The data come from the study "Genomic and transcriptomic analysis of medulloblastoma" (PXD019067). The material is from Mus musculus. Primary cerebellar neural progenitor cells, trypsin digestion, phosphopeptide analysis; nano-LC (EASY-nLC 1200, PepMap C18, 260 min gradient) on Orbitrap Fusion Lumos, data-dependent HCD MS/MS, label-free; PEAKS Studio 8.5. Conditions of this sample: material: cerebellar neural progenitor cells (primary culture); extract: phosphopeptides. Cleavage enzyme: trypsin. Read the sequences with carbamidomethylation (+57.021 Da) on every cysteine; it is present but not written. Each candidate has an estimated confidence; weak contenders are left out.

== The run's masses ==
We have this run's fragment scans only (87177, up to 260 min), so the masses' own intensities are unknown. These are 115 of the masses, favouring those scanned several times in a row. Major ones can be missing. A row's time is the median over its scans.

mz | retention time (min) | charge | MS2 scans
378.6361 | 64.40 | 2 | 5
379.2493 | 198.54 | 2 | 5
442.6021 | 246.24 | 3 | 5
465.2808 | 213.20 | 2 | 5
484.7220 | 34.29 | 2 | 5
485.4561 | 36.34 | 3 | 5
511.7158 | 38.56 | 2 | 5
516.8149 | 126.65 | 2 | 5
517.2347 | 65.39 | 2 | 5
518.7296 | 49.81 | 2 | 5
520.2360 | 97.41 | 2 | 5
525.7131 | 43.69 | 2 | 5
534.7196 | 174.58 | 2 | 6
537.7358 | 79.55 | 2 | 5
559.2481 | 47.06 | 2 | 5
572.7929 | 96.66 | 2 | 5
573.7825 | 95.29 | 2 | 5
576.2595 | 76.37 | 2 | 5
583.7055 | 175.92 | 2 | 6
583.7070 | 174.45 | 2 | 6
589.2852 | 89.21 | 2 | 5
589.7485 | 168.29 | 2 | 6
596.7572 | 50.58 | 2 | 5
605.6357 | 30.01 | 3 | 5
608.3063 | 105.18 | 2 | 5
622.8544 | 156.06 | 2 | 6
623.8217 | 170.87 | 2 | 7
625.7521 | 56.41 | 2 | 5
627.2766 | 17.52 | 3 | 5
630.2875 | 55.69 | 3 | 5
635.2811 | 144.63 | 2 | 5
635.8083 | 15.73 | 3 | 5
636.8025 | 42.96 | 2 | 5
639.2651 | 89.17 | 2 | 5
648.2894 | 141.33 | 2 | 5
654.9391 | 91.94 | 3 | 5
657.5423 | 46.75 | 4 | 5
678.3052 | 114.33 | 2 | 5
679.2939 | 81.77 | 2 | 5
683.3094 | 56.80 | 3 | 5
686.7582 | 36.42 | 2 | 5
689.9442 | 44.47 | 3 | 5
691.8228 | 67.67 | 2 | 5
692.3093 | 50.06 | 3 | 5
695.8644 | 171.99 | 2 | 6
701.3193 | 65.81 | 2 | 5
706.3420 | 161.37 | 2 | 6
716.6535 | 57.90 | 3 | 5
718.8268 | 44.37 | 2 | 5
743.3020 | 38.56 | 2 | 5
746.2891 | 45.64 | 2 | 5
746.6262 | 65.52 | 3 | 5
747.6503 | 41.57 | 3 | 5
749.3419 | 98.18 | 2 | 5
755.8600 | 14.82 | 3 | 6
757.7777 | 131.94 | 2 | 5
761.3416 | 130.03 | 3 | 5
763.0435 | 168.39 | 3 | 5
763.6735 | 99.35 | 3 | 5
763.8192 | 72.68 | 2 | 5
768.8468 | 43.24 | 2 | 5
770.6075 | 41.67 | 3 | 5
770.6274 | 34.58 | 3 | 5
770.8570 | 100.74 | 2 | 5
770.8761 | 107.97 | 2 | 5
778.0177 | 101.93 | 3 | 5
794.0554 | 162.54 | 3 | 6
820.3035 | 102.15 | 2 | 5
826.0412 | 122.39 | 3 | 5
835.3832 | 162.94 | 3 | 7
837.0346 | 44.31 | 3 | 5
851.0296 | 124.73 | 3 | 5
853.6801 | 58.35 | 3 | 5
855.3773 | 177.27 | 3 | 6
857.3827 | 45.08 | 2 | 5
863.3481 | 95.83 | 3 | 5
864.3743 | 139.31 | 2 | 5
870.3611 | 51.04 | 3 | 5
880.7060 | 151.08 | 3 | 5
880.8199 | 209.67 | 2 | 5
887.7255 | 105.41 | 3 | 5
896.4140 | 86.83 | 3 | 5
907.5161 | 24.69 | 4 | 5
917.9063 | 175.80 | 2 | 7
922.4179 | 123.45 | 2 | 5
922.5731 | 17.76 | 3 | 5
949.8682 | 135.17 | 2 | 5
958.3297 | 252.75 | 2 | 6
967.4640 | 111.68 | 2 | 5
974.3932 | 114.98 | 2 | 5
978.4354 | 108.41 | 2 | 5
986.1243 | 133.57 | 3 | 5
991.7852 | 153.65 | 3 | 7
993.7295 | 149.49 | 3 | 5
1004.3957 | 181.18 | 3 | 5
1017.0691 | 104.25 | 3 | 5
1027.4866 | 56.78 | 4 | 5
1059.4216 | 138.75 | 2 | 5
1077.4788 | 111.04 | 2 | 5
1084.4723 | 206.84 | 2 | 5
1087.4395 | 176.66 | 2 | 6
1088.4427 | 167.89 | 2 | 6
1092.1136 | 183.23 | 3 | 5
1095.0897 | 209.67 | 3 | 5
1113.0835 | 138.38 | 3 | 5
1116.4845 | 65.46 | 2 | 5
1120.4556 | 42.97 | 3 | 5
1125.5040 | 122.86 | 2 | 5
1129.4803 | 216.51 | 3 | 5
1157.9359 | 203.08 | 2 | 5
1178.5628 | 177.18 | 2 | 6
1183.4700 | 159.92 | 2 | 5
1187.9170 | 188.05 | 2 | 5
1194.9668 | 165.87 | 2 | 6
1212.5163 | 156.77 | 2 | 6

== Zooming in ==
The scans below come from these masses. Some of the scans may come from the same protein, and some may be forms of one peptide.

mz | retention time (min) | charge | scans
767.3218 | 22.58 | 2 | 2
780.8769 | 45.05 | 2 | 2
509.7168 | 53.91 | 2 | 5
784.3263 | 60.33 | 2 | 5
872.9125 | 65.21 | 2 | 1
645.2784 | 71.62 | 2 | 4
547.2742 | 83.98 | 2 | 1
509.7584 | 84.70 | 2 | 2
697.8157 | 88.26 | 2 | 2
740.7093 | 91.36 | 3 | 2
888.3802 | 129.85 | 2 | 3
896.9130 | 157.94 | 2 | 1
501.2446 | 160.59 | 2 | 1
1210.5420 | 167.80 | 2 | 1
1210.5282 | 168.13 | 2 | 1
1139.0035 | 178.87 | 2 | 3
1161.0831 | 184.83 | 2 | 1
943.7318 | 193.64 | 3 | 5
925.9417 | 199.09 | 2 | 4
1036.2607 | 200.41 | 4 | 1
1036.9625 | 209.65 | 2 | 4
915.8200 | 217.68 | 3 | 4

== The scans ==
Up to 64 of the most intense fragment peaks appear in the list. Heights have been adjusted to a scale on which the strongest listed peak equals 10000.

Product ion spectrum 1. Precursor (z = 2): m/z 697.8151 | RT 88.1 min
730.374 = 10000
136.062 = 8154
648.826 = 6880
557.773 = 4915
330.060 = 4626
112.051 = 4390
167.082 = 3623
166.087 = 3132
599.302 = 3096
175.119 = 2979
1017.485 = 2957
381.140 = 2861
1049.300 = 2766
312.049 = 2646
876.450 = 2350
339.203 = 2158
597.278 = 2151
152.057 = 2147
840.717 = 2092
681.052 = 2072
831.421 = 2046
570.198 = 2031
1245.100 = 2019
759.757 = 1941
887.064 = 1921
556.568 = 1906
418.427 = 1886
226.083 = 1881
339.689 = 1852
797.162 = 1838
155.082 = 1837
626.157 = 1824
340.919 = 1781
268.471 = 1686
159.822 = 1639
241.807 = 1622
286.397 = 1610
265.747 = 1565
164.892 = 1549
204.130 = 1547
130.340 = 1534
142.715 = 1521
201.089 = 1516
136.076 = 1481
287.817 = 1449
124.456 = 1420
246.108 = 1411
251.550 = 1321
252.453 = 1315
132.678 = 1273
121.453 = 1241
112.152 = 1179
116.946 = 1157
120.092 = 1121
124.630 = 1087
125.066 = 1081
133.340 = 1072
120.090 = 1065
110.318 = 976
Interpreted peaks: y_1 +R (175.119), y_6 (730.374), y_7 +T (831.421), y_9 +GE (1017.485), y_10++ +P (557.773), precursor-H3PO4++ (648.826)
Potential peptides:
  LS[Phospho]PGETPEESLR 80%

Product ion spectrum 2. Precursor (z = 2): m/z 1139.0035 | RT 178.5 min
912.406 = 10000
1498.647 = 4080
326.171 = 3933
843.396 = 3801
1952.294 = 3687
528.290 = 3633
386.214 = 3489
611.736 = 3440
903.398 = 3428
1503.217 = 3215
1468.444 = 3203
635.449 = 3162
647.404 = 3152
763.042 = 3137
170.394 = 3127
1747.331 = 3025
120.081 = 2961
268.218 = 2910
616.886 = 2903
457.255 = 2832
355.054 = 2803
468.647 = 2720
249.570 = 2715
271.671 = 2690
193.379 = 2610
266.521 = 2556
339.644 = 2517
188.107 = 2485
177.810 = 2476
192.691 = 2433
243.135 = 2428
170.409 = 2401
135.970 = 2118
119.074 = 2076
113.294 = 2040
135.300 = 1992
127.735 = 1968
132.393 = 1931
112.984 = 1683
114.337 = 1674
Interpreted peaks: y_4 (386.214), y_5 +A (457.255), y_6 +A (528.290), y_9 +EGE (843.396), y_16-H3PO4 (1498.647), y_19-H3PO4++ (912.406), int PLD (326.171)
Potential peptides:
  LLEPLDLS[Phospho]GGDEDEGEAAGGPR 90%

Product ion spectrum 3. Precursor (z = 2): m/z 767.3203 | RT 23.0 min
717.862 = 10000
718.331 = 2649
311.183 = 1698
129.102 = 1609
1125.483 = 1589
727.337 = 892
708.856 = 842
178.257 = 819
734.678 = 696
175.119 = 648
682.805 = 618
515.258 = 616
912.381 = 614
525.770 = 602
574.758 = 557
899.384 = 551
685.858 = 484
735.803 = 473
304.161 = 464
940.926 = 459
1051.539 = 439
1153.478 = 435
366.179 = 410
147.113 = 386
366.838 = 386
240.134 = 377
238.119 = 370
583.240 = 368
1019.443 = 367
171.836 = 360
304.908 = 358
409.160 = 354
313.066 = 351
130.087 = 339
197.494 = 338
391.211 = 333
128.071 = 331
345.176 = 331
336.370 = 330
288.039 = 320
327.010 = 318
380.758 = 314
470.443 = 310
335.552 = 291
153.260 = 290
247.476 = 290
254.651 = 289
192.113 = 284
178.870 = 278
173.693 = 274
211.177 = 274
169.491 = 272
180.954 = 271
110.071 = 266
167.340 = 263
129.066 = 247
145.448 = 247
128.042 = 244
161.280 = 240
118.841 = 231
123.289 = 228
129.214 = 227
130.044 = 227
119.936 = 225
Interpreted peaks: y_1 +R (175.119), y_5 (515.258), y_9 (899.384), y_11 +PE (1125.483), b_3 +RAT[Phospho] (409.160), b_3-H3PO4 (311.183), precursor-H3PO4++ (718.331)
Potential peptides:
  RAT[Phospho]PEPGDDGEPGR 25%

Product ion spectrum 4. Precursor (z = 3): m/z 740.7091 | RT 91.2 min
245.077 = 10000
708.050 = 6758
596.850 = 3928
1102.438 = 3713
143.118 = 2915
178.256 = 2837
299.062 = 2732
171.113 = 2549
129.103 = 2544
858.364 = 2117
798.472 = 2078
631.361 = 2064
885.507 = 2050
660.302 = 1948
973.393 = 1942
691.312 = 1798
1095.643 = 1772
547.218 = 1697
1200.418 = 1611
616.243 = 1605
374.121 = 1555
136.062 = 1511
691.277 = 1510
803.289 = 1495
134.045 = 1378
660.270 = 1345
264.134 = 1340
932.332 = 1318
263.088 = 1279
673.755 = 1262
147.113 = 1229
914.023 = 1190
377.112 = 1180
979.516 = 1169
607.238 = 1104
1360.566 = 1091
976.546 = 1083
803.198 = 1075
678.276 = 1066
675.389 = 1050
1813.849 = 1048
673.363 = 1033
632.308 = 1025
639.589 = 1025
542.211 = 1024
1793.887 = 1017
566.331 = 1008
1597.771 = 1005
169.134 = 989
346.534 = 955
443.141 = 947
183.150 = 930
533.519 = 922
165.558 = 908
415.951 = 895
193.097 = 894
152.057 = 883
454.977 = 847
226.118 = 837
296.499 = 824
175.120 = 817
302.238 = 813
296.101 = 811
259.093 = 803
Interpreted peaks: y_1 +K (147.113), y_8 (798.472), y_9 +S (885.507), y_11 +PL (1095.643), y_12++ +P (596.850), b_2 +KS[Phospho] (296.101), y_1-H2O (129.103), y_13-H3PO4++ (631.361), y_19-H3PO4++ (914.023), precursor-H3PO4+++ (708.050), int PSGPVK (566.331)
Potential peptides:
  KS[Phospho]PSGPVKS[Phospho]PPLSPVGTTPVK 80%
  KS[Phospho]PS[Phospho]GPVKSPPLSPVGTTPVK 10%

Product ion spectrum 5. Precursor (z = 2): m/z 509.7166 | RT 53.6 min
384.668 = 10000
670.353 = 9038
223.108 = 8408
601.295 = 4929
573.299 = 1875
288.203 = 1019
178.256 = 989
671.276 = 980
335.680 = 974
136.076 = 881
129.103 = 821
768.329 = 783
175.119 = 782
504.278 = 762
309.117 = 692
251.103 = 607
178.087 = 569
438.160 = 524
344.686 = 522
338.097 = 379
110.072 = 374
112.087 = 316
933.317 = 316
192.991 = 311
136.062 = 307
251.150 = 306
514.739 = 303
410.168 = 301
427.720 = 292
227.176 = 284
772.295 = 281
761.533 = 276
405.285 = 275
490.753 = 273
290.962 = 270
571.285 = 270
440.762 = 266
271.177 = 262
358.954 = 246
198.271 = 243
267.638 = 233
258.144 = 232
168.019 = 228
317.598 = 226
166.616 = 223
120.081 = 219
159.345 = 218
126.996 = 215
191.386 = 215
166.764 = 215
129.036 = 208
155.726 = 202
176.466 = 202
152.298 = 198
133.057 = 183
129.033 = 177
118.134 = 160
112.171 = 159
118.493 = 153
Interpreted peaks: y_1 +R (175.119), y_2 +L (288.203), y_4 +SE (504.278), y_5 +S[Phospho] (671.276), y_6 +P (768.329), y_6++ (384.668), b_2 +SY (251.103), y_2-NH3 (271.177), y_5-H3PO4 (573.299), y_6-H3PO4 (670.353), y_6-H3PO4++ (335.680), a_2 (223.108), imm. R-NH3 (112.087), imm. Y (136.076)
Potential peptides:
  SYPS[Phospho]SELR 98%

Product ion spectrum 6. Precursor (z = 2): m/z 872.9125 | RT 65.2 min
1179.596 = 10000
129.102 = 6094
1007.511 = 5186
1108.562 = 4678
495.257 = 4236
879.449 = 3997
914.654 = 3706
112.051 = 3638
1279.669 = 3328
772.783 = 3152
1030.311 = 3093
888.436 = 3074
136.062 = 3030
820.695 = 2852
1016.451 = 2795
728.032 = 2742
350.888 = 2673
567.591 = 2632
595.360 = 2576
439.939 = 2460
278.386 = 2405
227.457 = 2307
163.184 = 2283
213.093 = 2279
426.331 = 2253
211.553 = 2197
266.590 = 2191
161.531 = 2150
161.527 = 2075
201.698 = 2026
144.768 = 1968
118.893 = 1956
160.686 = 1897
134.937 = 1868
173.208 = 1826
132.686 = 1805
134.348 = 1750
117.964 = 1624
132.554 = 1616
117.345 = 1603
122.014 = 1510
Interpreted peaks: y_9 (879.449), y_10 +Q (1007.511), y_11 +T (1108.562), y_12 +A (1179.596), y_10-H2O++ (495.257)
Potential peptides:
  TS[Phospho]PTVATQTGASVTSTR 60%
  T[Phospho]SPTVATQTGASVTSTR 20%
  TSPT[Phospho]VATQTGASVTSTR 10%

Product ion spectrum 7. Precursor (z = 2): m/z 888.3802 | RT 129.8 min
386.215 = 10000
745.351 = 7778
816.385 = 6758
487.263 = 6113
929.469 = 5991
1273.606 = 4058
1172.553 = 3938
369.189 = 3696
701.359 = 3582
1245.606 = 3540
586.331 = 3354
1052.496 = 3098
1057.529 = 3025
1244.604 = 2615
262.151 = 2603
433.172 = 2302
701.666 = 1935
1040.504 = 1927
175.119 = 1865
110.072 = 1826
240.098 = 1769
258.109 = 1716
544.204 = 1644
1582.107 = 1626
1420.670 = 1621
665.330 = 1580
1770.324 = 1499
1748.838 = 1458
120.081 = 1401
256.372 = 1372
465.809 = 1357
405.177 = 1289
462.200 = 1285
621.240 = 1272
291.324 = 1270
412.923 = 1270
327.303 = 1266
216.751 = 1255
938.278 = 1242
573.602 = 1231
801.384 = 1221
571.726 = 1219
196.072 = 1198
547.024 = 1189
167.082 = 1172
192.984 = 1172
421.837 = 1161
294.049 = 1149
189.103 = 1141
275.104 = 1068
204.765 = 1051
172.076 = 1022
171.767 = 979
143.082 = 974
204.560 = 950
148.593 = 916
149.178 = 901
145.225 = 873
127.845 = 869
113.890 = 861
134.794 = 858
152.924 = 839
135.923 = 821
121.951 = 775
Interpreted peaks: y_1 +R (175.119), y_3 +PN (386.215), y_4 +T (487.263), y_5 +V (586.331), y_6 +D (701.359), y_7 +D (816.385), y_8 +L (929.469), y_9 +Q (1057.529), y_10 +D (1172.553), y_11 +T (1273.606), y_12 +F (1420.670), y_3-NH3 (369.189), y_9-NH3 (1040.504), y_13-H3PO4++ (745.351), b_3-H3PO4 (258.109), b_4-H3PO4 (405.177), imm. F (120.081)
Potential peptides:
  TSS[Phospho]FTDQLDDVTPNR 65%
  TS[Phospho]SFTDQLDDVTPNR 20%
  T[Phospho]SSFTDQLDDVTPNR 10%

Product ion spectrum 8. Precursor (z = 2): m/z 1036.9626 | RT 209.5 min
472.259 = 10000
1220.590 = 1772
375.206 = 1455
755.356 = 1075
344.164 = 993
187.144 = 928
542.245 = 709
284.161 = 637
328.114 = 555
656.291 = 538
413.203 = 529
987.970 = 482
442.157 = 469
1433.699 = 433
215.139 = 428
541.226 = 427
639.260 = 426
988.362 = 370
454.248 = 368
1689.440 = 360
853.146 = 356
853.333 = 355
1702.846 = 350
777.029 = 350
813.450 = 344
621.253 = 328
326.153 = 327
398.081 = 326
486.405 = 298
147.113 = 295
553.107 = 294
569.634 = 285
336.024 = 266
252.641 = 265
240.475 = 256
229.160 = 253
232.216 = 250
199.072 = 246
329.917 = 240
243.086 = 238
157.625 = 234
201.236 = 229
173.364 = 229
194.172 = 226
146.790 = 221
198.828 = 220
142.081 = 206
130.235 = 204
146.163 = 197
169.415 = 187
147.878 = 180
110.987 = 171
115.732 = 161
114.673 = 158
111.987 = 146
Interpreted peaks: y_1 +K (147.113), y_3 +PM (375.206), y_4 +P (472.259), y_7 +ILD (813.450), y_10 +YED (1220.590), y_12 +NV (1433.699), b_2 +TL (215.139), b_7 (853.333), y_4-H2O (454.248), b_3-H3PO4 (284.161), b_4-H3PO4 (413.203), b_5-H3PO4 (542.245), b_6-H3PO4 (656.291), b_7-H3PO4 (755.356), a_2 (187.144), precursor-H3PO4++ (987.970), int PPM (326.153)
Potential peptides:
  TLS[Phospho]EENVYEDILDPPMK 98%

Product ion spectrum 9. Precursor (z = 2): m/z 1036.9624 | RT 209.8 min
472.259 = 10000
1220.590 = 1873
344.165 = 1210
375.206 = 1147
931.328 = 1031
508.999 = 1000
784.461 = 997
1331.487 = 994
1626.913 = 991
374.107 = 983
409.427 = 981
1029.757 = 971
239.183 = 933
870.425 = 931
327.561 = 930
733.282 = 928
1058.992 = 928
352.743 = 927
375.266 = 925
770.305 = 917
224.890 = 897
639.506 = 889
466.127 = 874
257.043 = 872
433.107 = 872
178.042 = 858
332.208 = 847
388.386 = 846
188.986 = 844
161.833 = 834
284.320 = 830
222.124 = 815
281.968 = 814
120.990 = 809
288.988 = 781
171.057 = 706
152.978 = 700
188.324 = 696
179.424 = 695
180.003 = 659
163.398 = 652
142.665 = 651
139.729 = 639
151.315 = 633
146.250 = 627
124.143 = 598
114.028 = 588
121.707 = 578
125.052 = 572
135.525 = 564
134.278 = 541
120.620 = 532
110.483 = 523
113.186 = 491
Interpreted peaks: y_3 +PMK (375.206), y_4 +P (472.259), y_10 (1220.590)
Potential peptides:
  T[Phospho]LSEENVYEDILDPPMK 40%
  TLS[Phospho]EENVYEDILDPPMK 20%

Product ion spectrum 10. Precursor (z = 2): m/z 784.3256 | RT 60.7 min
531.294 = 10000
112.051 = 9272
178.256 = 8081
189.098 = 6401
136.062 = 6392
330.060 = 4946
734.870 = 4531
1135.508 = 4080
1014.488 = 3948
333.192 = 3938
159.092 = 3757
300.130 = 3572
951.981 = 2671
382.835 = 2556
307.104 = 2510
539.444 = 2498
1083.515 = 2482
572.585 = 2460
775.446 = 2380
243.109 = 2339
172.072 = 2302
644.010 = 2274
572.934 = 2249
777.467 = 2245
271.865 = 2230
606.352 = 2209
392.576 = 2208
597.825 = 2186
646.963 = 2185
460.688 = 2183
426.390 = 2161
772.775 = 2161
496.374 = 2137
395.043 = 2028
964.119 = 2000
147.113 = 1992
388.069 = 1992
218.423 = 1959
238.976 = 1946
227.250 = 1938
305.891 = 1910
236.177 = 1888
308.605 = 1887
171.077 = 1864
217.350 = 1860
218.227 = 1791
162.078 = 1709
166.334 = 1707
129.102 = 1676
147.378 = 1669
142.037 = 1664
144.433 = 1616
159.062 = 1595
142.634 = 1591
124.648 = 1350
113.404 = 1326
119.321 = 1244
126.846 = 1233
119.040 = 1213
Interpreted peaks: y_1 +K (147.113), y_2 +W (333.192), y_4 +PT (531.294), y_8 (1014.488), b_3 +GGG (172.072), b_4 +Q (300.130), y_1-H2O (129.102), y_9-H3PO4 (1083.515), imm. W (159.092)
Potential peptides:
  GGGQSS[Phospho]PQEEPTWK 90%
  GGGQS[Phospho]SPQEEPTWK 10%

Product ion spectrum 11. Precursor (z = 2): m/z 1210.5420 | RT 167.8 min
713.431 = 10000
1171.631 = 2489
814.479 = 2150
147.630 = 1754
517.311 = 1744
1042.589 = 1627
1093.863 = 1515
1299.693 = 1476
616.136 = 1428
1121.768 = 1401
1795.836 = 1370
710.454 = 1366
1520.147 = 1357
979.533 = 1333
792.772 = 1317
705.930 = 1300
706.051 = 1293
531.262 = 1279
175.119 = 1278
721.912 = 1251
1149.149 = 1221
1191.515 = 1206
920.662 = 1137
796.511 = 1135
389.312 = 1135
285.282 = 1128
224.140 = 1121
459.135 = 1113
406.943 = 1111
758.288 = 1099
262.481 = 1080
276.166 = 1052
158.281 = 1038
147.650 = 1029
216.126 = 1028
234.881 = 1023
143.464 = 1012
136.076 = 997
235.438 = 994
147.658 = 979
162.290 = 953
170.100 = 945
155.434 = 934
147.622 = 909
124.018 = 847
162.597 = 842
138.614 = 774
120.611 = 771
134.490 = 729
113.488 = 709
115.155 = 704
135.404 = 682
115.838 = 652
Interpreted peaks: y_1 +R (175.119), y_2 +T (276.166), y_4 +QL (517.311), y_6 +PV (713.431), y_7 +T (814.479), y_9 +DL (1042.589), y_10 +E (1171.631), y_11 +Q (1299.693), imm. Y (136.076)
Potential peptides:
  SSSLGS[Phospho]YDDEQEDLTPVQLTR 25%
  S[Phospho]SSLGSYDDEQEDLTPVQLTR 25%
  SSS[Phospho]LGSYDDEQEDLTPVQLTR 15%
  SS[Phospho]SLGSYDDEQEDLTPVQLTR 15%

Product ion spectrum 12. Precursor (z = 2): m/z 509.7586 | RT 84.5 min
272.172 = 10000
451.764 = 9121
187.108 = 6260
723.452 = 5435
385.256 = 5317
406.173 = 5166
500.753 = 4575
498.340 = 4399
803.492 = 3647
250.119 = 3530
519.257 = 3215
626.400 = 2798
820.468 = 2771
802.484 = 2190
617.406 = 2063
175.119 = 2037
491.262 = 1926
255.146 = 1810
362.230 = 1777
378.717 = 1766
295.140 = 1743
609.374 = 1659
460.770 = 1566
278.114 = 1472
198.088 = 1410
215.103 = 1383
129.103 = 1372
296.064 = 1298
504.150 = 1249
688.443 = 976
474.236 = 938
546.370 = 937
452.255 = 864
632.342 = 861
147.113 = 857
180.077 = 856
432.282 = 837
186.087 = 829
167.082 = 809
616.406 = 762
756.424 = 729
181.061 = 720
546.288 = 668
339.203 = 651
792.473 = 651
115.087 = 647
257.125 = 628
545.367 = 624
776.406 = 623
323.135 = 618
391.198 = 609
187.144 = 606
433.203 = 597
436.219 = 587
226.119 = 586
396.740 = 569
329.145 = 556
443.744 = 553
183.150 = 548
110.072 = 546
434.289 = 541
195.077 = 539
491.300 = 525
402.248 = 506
Interpreted peaks: y_1 +R (175.119), y_2 +P (272.172), y_3 +L (385.256), y_4 +L (498.340), y_5 +Q (626.400), y_6 +P (723.452), y_6++ (362.230), b_2 +QS[Phospho] (296.064), y_2-NH3 (255.146), y_5-NH3 (609.374), y_7-H3PO4 (792.473), y_7-H3PO4++ (396.740), b_2-H3PO4 (198.088), b_3-H3PO4 (295.140), b_4-NH3 (504.150), precursor-H3PO4++ (460.770), precursor-H2O++ (500.753), int PQ (226.119), int PQL (339.203)
Potential peptides:
  QS[Phospho]PQLLPR 99%

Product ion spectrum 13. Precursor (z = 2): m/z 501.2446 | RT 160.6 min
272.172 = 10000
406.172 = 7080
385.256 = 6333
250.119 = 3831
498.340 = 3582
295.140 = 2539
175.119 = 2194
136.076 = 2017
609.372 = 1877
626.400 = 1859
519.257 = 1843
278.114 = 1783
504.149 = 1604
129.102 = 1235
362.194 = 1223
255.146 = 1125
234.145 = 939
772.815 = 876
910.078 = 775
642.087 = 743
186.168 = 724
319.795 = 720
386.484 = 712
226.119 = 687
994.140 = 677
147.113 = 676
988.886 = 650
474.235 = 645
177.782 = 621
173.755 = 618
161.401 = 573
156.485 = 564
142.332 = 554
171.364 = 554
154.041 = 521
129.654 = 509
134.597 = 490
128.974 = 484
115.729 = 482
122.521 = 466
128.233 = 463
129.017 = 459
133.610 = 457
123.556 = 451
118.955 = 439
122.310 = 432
Against scan 12, the neutral mass is about 17.03 Da lighter. The peaks in common include that scan's y_1, y_2, y_3, y_4 and y_5.
Interpreted peaks: y_1 +R (175.119), y_2 +P (272.172), y_3 +L (385.256), y_4 +L (498.340), y_5 +Q (626.400), b_4 (504.149), y_2-NH3 (255.146), y_5-NH3 (609.372), b_3-H3PO4 (278.114), b_4-H3PO4 (406.172), b_5-H3PO4 (519.257), int PQ (226.119)
Potential peptides:
  [Gln->pyro-Glu]-QS[Phospho]PQLLPR 99%

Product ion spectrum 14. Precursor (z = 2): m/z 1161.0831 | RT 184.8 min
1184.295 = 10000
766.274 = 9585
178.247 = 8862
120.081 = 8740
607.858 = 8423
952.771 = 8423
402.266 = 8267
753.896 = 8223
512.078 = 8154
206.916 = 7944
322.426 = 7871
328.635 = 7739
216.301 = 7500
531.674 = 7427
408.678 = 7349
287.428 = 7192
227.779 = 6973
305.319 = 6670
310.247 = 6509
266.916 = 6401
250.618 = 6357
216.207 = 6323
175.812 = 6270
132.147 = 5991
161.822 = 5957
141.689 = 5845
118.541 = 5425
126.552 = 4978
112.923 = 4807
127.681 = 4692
Interpreted peaks: none made
Potential peptides: no reliable match

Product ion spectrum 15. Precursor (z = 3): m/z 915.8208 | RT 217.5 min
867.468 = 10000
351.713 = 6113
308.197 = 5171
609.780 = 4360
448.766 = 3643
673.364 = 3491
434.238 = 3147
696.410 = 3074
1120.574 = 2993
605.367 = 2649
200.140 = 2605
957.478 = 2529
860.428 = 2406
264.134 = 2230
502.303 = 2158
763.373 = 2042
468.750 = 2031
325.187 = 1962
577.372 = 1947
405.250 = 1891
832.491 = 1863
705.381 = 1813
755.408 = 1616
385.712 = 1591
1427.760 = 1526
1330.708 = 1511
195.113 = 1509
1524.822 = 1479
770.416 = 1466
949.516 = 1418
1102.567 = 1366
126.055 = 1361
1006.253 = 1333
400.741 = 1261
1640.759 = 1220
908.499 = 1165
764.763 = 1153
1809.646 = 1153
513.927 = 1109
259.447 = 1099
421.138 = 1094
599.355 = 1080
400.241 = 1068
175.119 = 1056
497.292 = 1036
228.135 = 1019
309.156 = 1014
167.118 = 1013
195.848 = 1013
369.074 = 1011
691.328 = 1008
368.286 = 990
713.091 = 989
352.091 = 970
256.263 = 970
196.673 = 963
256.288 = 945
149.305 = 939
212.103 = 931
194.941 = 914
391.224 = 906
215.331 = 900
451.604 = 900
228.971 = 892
Interpreted peaks: y_1 +R (175.119), y_6 (673.364), y_7 +P (770.416), y_7++ (385.712), y_8 +P (867.468), y_8++ (434.238), y_11++ +PSS[Phospho] (609.780), y_14++ +PPL (763.373), y_16++ +PP (860.428), y_18++ +PP (957.478), b_2 +NL (228.135), b_3 +P (325.187), b_8 (832.491), y_9-H3PO4++ (468.750), y_11-H3PO4 (1120.574), y_13-H3PO4 (1330.708), y_14-H3PO4 (1427.760), y_15-H3PO4 (1524.822), y_18-H3PO4++ (908.499), a_2 (200.140), int PP-CO (167.118), int PP (195.113), int LPP (308.197), int PSS[Phospho] (352.091), int PPLP (405.250), int PPPPL (502.303), int PPPPPL (599.355), int PPLPSL (605.367)
Potential peptides:
  NLPPLPSLPPPPPPLPSS[Phospho]PPPTSVNR 85%
  NLPPLPSLPPPPPPLPS[Phospho]SPPPTSVNR 15%

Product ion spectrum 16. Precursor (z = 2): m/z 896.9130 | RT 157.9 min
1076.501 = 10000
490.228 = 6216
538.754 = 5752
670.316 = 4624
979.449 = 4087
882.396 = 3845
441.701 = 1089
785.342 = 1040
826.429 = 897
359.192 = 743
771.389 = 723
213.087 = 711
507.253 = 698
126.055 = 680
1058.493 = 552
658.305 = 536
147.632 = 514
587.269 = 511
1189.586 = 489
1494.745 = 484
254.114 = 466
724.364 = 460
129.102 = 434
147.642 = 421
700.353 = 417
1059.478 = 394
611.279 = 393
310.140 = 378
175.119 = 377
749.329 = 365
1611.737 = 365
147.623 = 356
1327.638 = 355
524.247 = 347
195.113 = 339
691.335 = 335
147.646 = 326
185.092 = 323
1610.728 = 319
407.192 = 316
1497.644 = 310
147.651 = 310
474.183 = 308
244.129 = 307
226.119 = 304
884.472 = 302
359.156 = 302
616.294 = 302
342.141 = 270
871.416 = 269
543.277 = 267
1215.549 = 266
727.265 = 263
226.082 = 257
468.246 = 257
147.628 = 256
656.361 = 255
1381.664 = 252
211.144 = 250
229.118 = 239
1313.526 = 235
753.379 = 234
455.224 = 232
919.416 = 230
Interpreted peaks: y_3 +PDK (359.192), y_6 +AAD (616.294), y_8 +PL (826.429), y_13 (1327.638), b_2 +SP (185.092), y_1-H2O (129.102), y_2-H2O (244.129), b_3-H3PO4 (254.114)
Potential peptides:
  SPS[Phospho]LGSEDLPLAADPDK picked at isotope +1 20%
  S[Phospho]PSLGSEDLPLAADPDK picked at isotope +1 20%

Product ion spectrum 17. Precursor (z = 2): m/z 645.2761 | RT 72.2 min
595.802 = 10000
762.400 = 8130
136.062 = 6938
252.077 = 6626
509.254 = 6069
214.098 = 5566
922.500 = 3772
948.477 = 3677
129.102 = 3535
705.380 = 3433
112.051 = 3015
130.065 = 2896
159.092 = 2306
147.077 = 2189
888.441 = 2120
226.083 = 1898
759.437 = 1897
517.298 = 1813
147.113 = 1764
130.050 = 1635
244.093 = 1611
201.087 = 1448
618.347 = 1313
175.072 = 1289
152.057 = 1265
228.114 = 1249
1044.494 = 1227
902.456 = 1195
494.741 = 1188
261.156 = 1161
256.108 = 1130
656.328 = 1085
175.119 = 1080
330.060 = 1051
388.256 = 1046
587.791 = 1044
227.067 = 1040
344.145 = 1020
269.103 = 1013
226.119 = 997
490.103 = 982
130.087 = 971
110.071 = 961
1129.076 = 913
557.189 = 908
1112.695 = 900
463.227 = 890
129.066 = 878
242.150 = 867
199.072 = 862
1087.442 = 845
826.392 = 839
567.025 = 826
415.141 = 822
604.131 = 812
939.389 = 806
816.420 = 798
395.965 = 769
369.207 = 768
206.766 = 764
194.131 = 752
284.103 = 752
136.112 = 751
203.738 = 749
Interpreted peaks: y_1 +K (147.113), y_3 +QL (388.256), y_4 +E (517.298), y_5 +T (618.347), y_6 +S (705.380), y_7 +G (762.400), y_8 +W (948.477), b_2 +SS (175.072), y_1-H2O (129.102), y_1-NH3 (130.087), y_9-H3PO4++ (509.254), b_3-H3PO4 (244.093), a_2 (147.077), imm. W (159.092)
Potential peptides:
  SSS[Phospho]WGSTEQLK 95%

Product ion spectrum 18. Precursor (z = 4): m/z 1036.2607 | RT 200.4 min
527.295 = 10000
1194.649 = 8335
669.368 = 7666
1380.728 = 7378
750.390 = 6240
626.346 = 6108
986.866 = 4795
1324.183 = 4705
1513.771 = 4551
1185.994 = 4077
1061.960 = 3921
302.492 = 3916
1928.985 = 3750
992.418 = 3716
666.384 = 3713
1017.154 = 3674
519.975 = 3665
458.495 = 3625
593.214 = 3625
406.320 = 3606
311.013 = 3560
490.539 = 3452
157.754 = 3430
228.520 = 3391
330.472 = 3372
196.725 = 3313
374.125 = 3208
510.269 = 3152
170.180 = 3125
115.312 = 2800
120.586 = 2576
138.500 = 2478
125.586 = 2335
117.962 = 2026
Interpreted peaks: none made
Potential peptides: no confident match

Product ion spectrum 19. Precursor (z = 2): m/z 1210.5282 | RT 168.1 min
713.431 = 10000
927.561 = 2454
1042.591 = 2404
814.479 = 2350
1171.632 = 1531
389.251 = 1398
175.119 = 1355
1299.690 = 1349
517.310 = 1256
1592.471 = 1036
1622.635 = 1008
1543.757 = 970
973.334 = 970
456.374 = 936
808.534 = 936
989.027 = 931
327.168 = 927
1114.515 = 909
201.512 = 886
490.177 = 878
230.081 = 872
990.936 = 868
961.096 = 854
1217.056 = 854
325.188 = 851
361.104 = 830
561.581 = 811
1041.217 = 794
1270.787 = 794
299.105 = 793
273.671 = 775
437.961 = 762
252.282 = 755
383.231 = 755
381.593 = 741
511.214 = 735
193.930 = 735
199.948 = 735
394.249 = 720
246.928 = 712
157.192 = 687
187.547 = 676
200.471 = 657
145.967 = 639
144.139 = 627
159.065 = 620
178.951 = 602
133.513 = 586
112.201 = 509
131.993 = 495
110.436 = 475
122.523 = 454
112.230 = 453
Interpreted peaks: y_1 +R (175.119), y_3 +LT (389.251), y_4 +Q (517.310), y_6 +PV (713.431), y_7 +T (814.479), y_8 +L (927.561), y_9 +D (1042.591), y_10 +E (1171.632), y_11 +Q (1299.690), y_13 +DE (1543.757), int PVQ (325.188)
Potential peptides:
  SSSLGS[Phospho]YDDEQEDLTPVQLTR 35%
  SSS[Phospho]LGSYDDEQEDLTPVQLTR 20%
  S[Phospho]SSLGSYDDEQEDLTPVQLTR 20%
  SS[Phospho]SLGSYDDEQEDLTPVQLTR 20%

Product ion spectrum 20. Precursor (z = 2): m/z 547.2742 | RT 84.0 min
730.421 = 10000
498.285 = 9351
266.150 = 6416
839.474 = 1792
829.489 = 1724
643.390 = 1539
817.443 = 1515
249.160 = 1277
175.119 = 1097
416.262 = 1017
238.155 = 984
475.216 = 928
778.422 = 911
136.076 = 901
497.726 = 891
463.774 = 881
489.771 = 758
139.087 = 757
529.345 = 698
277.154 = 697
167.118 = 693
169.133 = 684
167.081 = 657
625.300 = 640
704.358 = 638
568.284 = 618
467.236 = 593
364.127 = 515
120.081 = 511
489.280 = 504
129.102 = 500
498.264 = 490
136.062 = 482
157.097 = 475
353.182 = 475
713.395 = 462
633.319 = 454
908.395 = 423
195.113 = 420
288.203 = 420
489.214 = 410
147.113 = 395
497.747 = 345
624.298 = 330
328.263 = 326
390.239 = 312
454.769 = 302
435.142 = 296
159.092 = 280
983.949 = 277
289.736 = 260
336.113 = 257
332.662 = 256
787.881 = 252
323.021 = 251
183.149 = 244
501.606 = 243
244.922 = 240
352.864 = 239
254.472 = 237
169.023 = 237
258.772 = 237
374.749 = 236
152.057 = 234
Interpreted peaks: y_1 +R (175.119), y_2 +L (288.203), y_3 +Q (416.262), y_4 +L (529.345), y_5 +N (643.390), y_6 +S (730.421), y_7 +V (829.489), y_8++ +P (463.774), b_3 +S[Phospho]PV (364.127), y_6-NH3 (713.395), y_8-H2O++ (454.769), b_2-H3PO4 (167.081), b_3-H3PO4 (266.150), b_4-H3PO4 (353.182), precursor-H3PO4++ (498.285)
Potential peptides:
  S[Phospho]PVSNLQLR 99%

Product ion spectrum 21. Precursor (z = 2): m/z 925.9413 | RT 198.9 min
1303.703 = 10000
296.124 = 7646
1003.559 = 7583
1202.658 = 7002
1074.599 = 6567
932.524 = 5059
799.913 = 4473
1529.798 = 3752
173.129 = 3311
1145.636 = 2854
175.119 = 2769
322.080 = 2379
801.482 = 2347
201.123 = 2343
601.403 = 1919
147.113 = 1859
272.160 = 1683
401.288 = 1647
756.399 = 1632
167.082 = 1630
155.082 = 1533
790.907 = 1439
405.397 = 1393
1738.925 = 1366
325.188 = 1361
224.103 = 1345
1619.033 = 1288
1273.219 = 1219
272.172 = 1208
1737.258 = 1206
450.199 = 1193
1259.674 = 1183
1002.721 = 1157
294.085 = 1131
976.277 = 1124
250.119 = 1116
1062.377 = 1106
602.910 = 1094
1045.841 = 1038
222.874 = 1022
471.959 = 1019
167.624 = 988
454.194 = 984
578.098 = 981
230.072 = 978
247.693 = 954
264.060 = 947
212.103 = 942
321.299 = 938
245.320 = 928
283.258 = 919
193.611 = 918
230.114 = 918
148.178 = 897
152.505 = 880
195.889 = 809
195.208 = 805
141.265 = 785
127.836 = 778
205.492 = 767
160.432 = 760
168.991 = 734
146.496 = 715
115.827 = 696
Interpreted peaks: y_1 +R (175.119), y_3 +II (401.288), y_5 +SI (601.403), y_7 +AE (801.482), y_8 +M (932.524), y_9 +A (1003.559), y_10 +A (1074.599), y_11 +A (1145.636), y_12 +G (1202.658), y_13 +T (1303.703), y_15 +PE (1529.798), b_2 +GP (155.082), b_3 +S[Phospho] (322.080), y_15-H2O++ (756.399), y_16-H3PO4++ (799.913), b_3-H3PO4 (224.103), b_5-H3PO4 (450.199), a_3 (294.085), int SI-CO (173.129), int SI (201.123), int TGA-H2O (212.103), int TGA (230.114)
Potential peptides:
  GPS[Phospho]PETGAAAMAESIIIR 99%

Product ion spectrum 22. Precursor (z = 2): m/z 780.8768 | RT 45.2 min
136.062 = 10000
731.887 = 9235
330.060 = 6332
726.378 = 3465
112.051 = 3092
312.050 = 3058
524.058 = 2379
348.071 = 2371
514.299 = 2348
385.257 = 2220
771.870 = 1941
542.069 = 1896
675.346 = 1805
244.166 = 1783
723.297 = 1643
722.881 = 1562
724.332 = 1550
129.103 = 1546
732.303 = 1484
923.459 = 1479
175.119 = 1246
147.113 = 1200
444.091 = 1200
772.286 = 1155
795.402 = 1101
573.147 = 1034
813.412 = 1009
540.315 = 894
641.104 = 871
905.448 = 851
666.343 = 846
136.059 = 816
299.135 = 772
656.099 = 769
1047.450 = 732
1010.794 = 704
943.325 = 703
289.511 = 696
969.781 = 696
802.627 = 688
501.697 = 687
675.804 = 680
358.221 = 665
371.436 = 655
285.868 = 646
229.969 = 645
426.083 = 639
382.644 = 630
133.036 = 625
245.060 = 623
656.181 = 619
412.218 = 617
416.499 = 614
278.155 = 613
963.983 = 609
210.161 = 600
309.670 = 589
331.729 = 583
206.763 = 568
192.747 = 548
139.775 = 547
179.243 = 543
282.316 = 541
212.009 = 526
Interpreted peaks: y_1 +R (175.119), y_3 +PL (385.257), y_4 +E (514.299), y_6 +PD (726.378), y_11++ (675.804), y_12++ +P (724.332), b_4 (412.218), b_5 +K (540.315), b_9 (1047.450), y_7-H3PO4 (795.402), y_8-H3PO4 (923.459), y_12-H3PO4++ (675.346), precursor-H3PO4++ (731.887), precursor-H2O++ (771.870), int PNS (299.135)
Potential peptides:
  LPNSKQS[Phospho]PDEPLR 99%

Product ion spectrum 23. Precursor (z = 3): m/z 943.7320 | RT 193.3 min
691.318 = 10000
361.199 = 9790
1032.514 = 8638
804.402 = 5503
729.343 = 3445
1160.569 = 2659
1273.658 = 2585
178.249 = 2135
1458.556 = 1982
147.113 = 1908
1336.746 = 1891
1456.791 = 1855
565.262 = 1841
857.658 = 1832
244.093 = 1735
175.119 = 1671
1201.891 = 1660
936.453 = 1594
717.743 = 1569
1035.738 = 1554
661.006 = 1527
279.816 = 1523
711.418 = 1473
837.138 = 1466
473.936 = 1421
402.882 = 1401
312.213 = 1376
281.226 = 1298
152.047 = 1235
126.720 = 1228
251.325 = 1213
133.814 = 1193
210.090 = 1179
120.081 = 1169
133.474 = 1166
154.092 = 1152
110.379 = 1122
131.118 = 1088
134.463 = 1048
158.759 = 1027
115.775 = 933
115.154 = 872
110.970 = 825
Interpreted peaks: y_1 +R (175.119), y_2 +W (361.199), y_5 +SQD (691.318), y_6 +L (804.402), y_8 +DL (1032.514), y_9 +Q (1160.569), y_10 +L (1273.658), b_6 (729.343), b_13-H3PO4 (1458.556), int EN (244.093)
Potential peptides:
  KEEENVDS[Phospho]DDEGELQDLLSQDWR 90%

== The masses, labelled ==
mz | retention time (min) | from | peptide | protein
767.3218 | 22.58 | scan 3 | RAT[Phospho]PEPGDDGEPGR (only a guess) | Arhgef1 (or a close relative), if the peptide is right
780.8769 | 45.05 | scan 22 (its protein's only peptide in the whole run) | LPNSKQS[Phospho]PDEPLR | Tardbp (rests on one peptide)
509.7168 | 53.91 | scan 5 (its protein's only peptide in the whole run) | SYPS[Phospho]SELR | Clcn6 (rests on one peptide)
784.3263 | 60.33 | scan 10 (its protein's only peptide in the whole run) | GGGQSS[Phospho]PQEEPTWK (site uncertain) | Cwc22 (rests on one peptide)
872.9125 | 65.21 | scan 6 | TS[Phospho]PTVATQTGASVTSTR (site uncertain) | Fam117b
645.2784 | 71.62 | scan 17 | SSS[Phospho]WGSTEQLK | Fam117b
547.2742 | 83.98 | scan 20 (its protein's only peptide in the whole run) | S[Phospho]PVSNLQLR | Mllt10 (rests on one peptide)
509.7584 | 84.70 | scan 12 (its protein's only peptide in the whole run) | QS[Phospho]PQLLPR | Mtx3 (rests on one peptide)
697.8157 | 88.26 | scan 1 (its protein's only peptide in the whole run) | LS[Phospho]PGETPEESLR (uncertain) | Ppp1r18, if the peptide is right (rests on one peptide)
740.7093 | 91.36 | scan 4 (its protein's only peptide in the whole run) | KS[Phospho]PSGPVKS[Phospho]PPLSPVGTTPVK (site uncertain) | Ashwin (Q922M7) (rests on one peptide)
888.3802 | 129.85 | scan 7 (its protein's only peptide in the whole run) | TSS[Phospho]FTDQLDDVTPNR (site uncertain) | Golga4 (rests on one peptide)
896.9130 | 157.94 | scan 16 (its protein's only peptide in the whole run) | SPS[Phospho]LGSEDLPLAADPDK picked at isotope +1 (only a guess) | Hivep2, if the peptide is right (rests on one peptide)
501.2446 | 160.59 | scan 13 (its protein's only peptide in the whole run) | [Gln->pyro-Glu]-QS[Phospho]PQLLPR | Mtx3 (rests on one peptide)
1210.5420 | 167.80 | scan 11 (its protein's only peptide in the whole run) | SSSLGS[Phospho]YDDEQEDLTPVQLTR (only a guess) | Fam13a, if the peptide is right (rests on one peptide)
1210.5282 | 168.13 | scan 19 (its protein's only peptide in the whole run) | SSSLGS[Phospho]YDDEQEDLTPVQLTR (site uncertain) | Fam13a (rests on one peptide)
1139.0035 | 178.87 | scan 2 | LLEPLDLS[Phospho]GGDEDEGEAAGGPR | Skic2
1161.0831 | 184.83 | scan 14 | unknown | -
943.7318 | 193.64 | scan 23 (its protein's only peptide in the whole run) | KEEENVDS[Phospho]DDEGELQDLLSQDWR | Znf830 (rests on one peptide)
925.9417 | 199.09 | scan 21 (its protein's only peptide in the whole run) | GPS[Phospho]PETGAAAMAESIIIR | Nploc4 (rests on one peptide)
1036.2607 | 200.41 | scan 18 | unknown | -
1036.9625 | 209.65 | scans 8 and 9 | TLS[Phospho]EENVYEDILDPPMK | Dennd2a
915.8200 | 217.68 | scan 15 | NLPPLPSLPPPPPPLPSS[Phospho]PPPTSVNR (site uncertain) | Dennd2a

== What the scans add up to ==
- Scans 6 and 17: 2 peptides of Protein FAM117B (Fam117b, Q3U3E2). These scans cover residues 101-117 and 266-276 of its 584 residues.
- Scans 8 and 15: 2 peptides of DENN domain-containing protein 2A (Dennd2a, Q8C4S8). These scans cover residues 286-311 and 356-372 of its 1000 residues. Scan 9 may belong here too.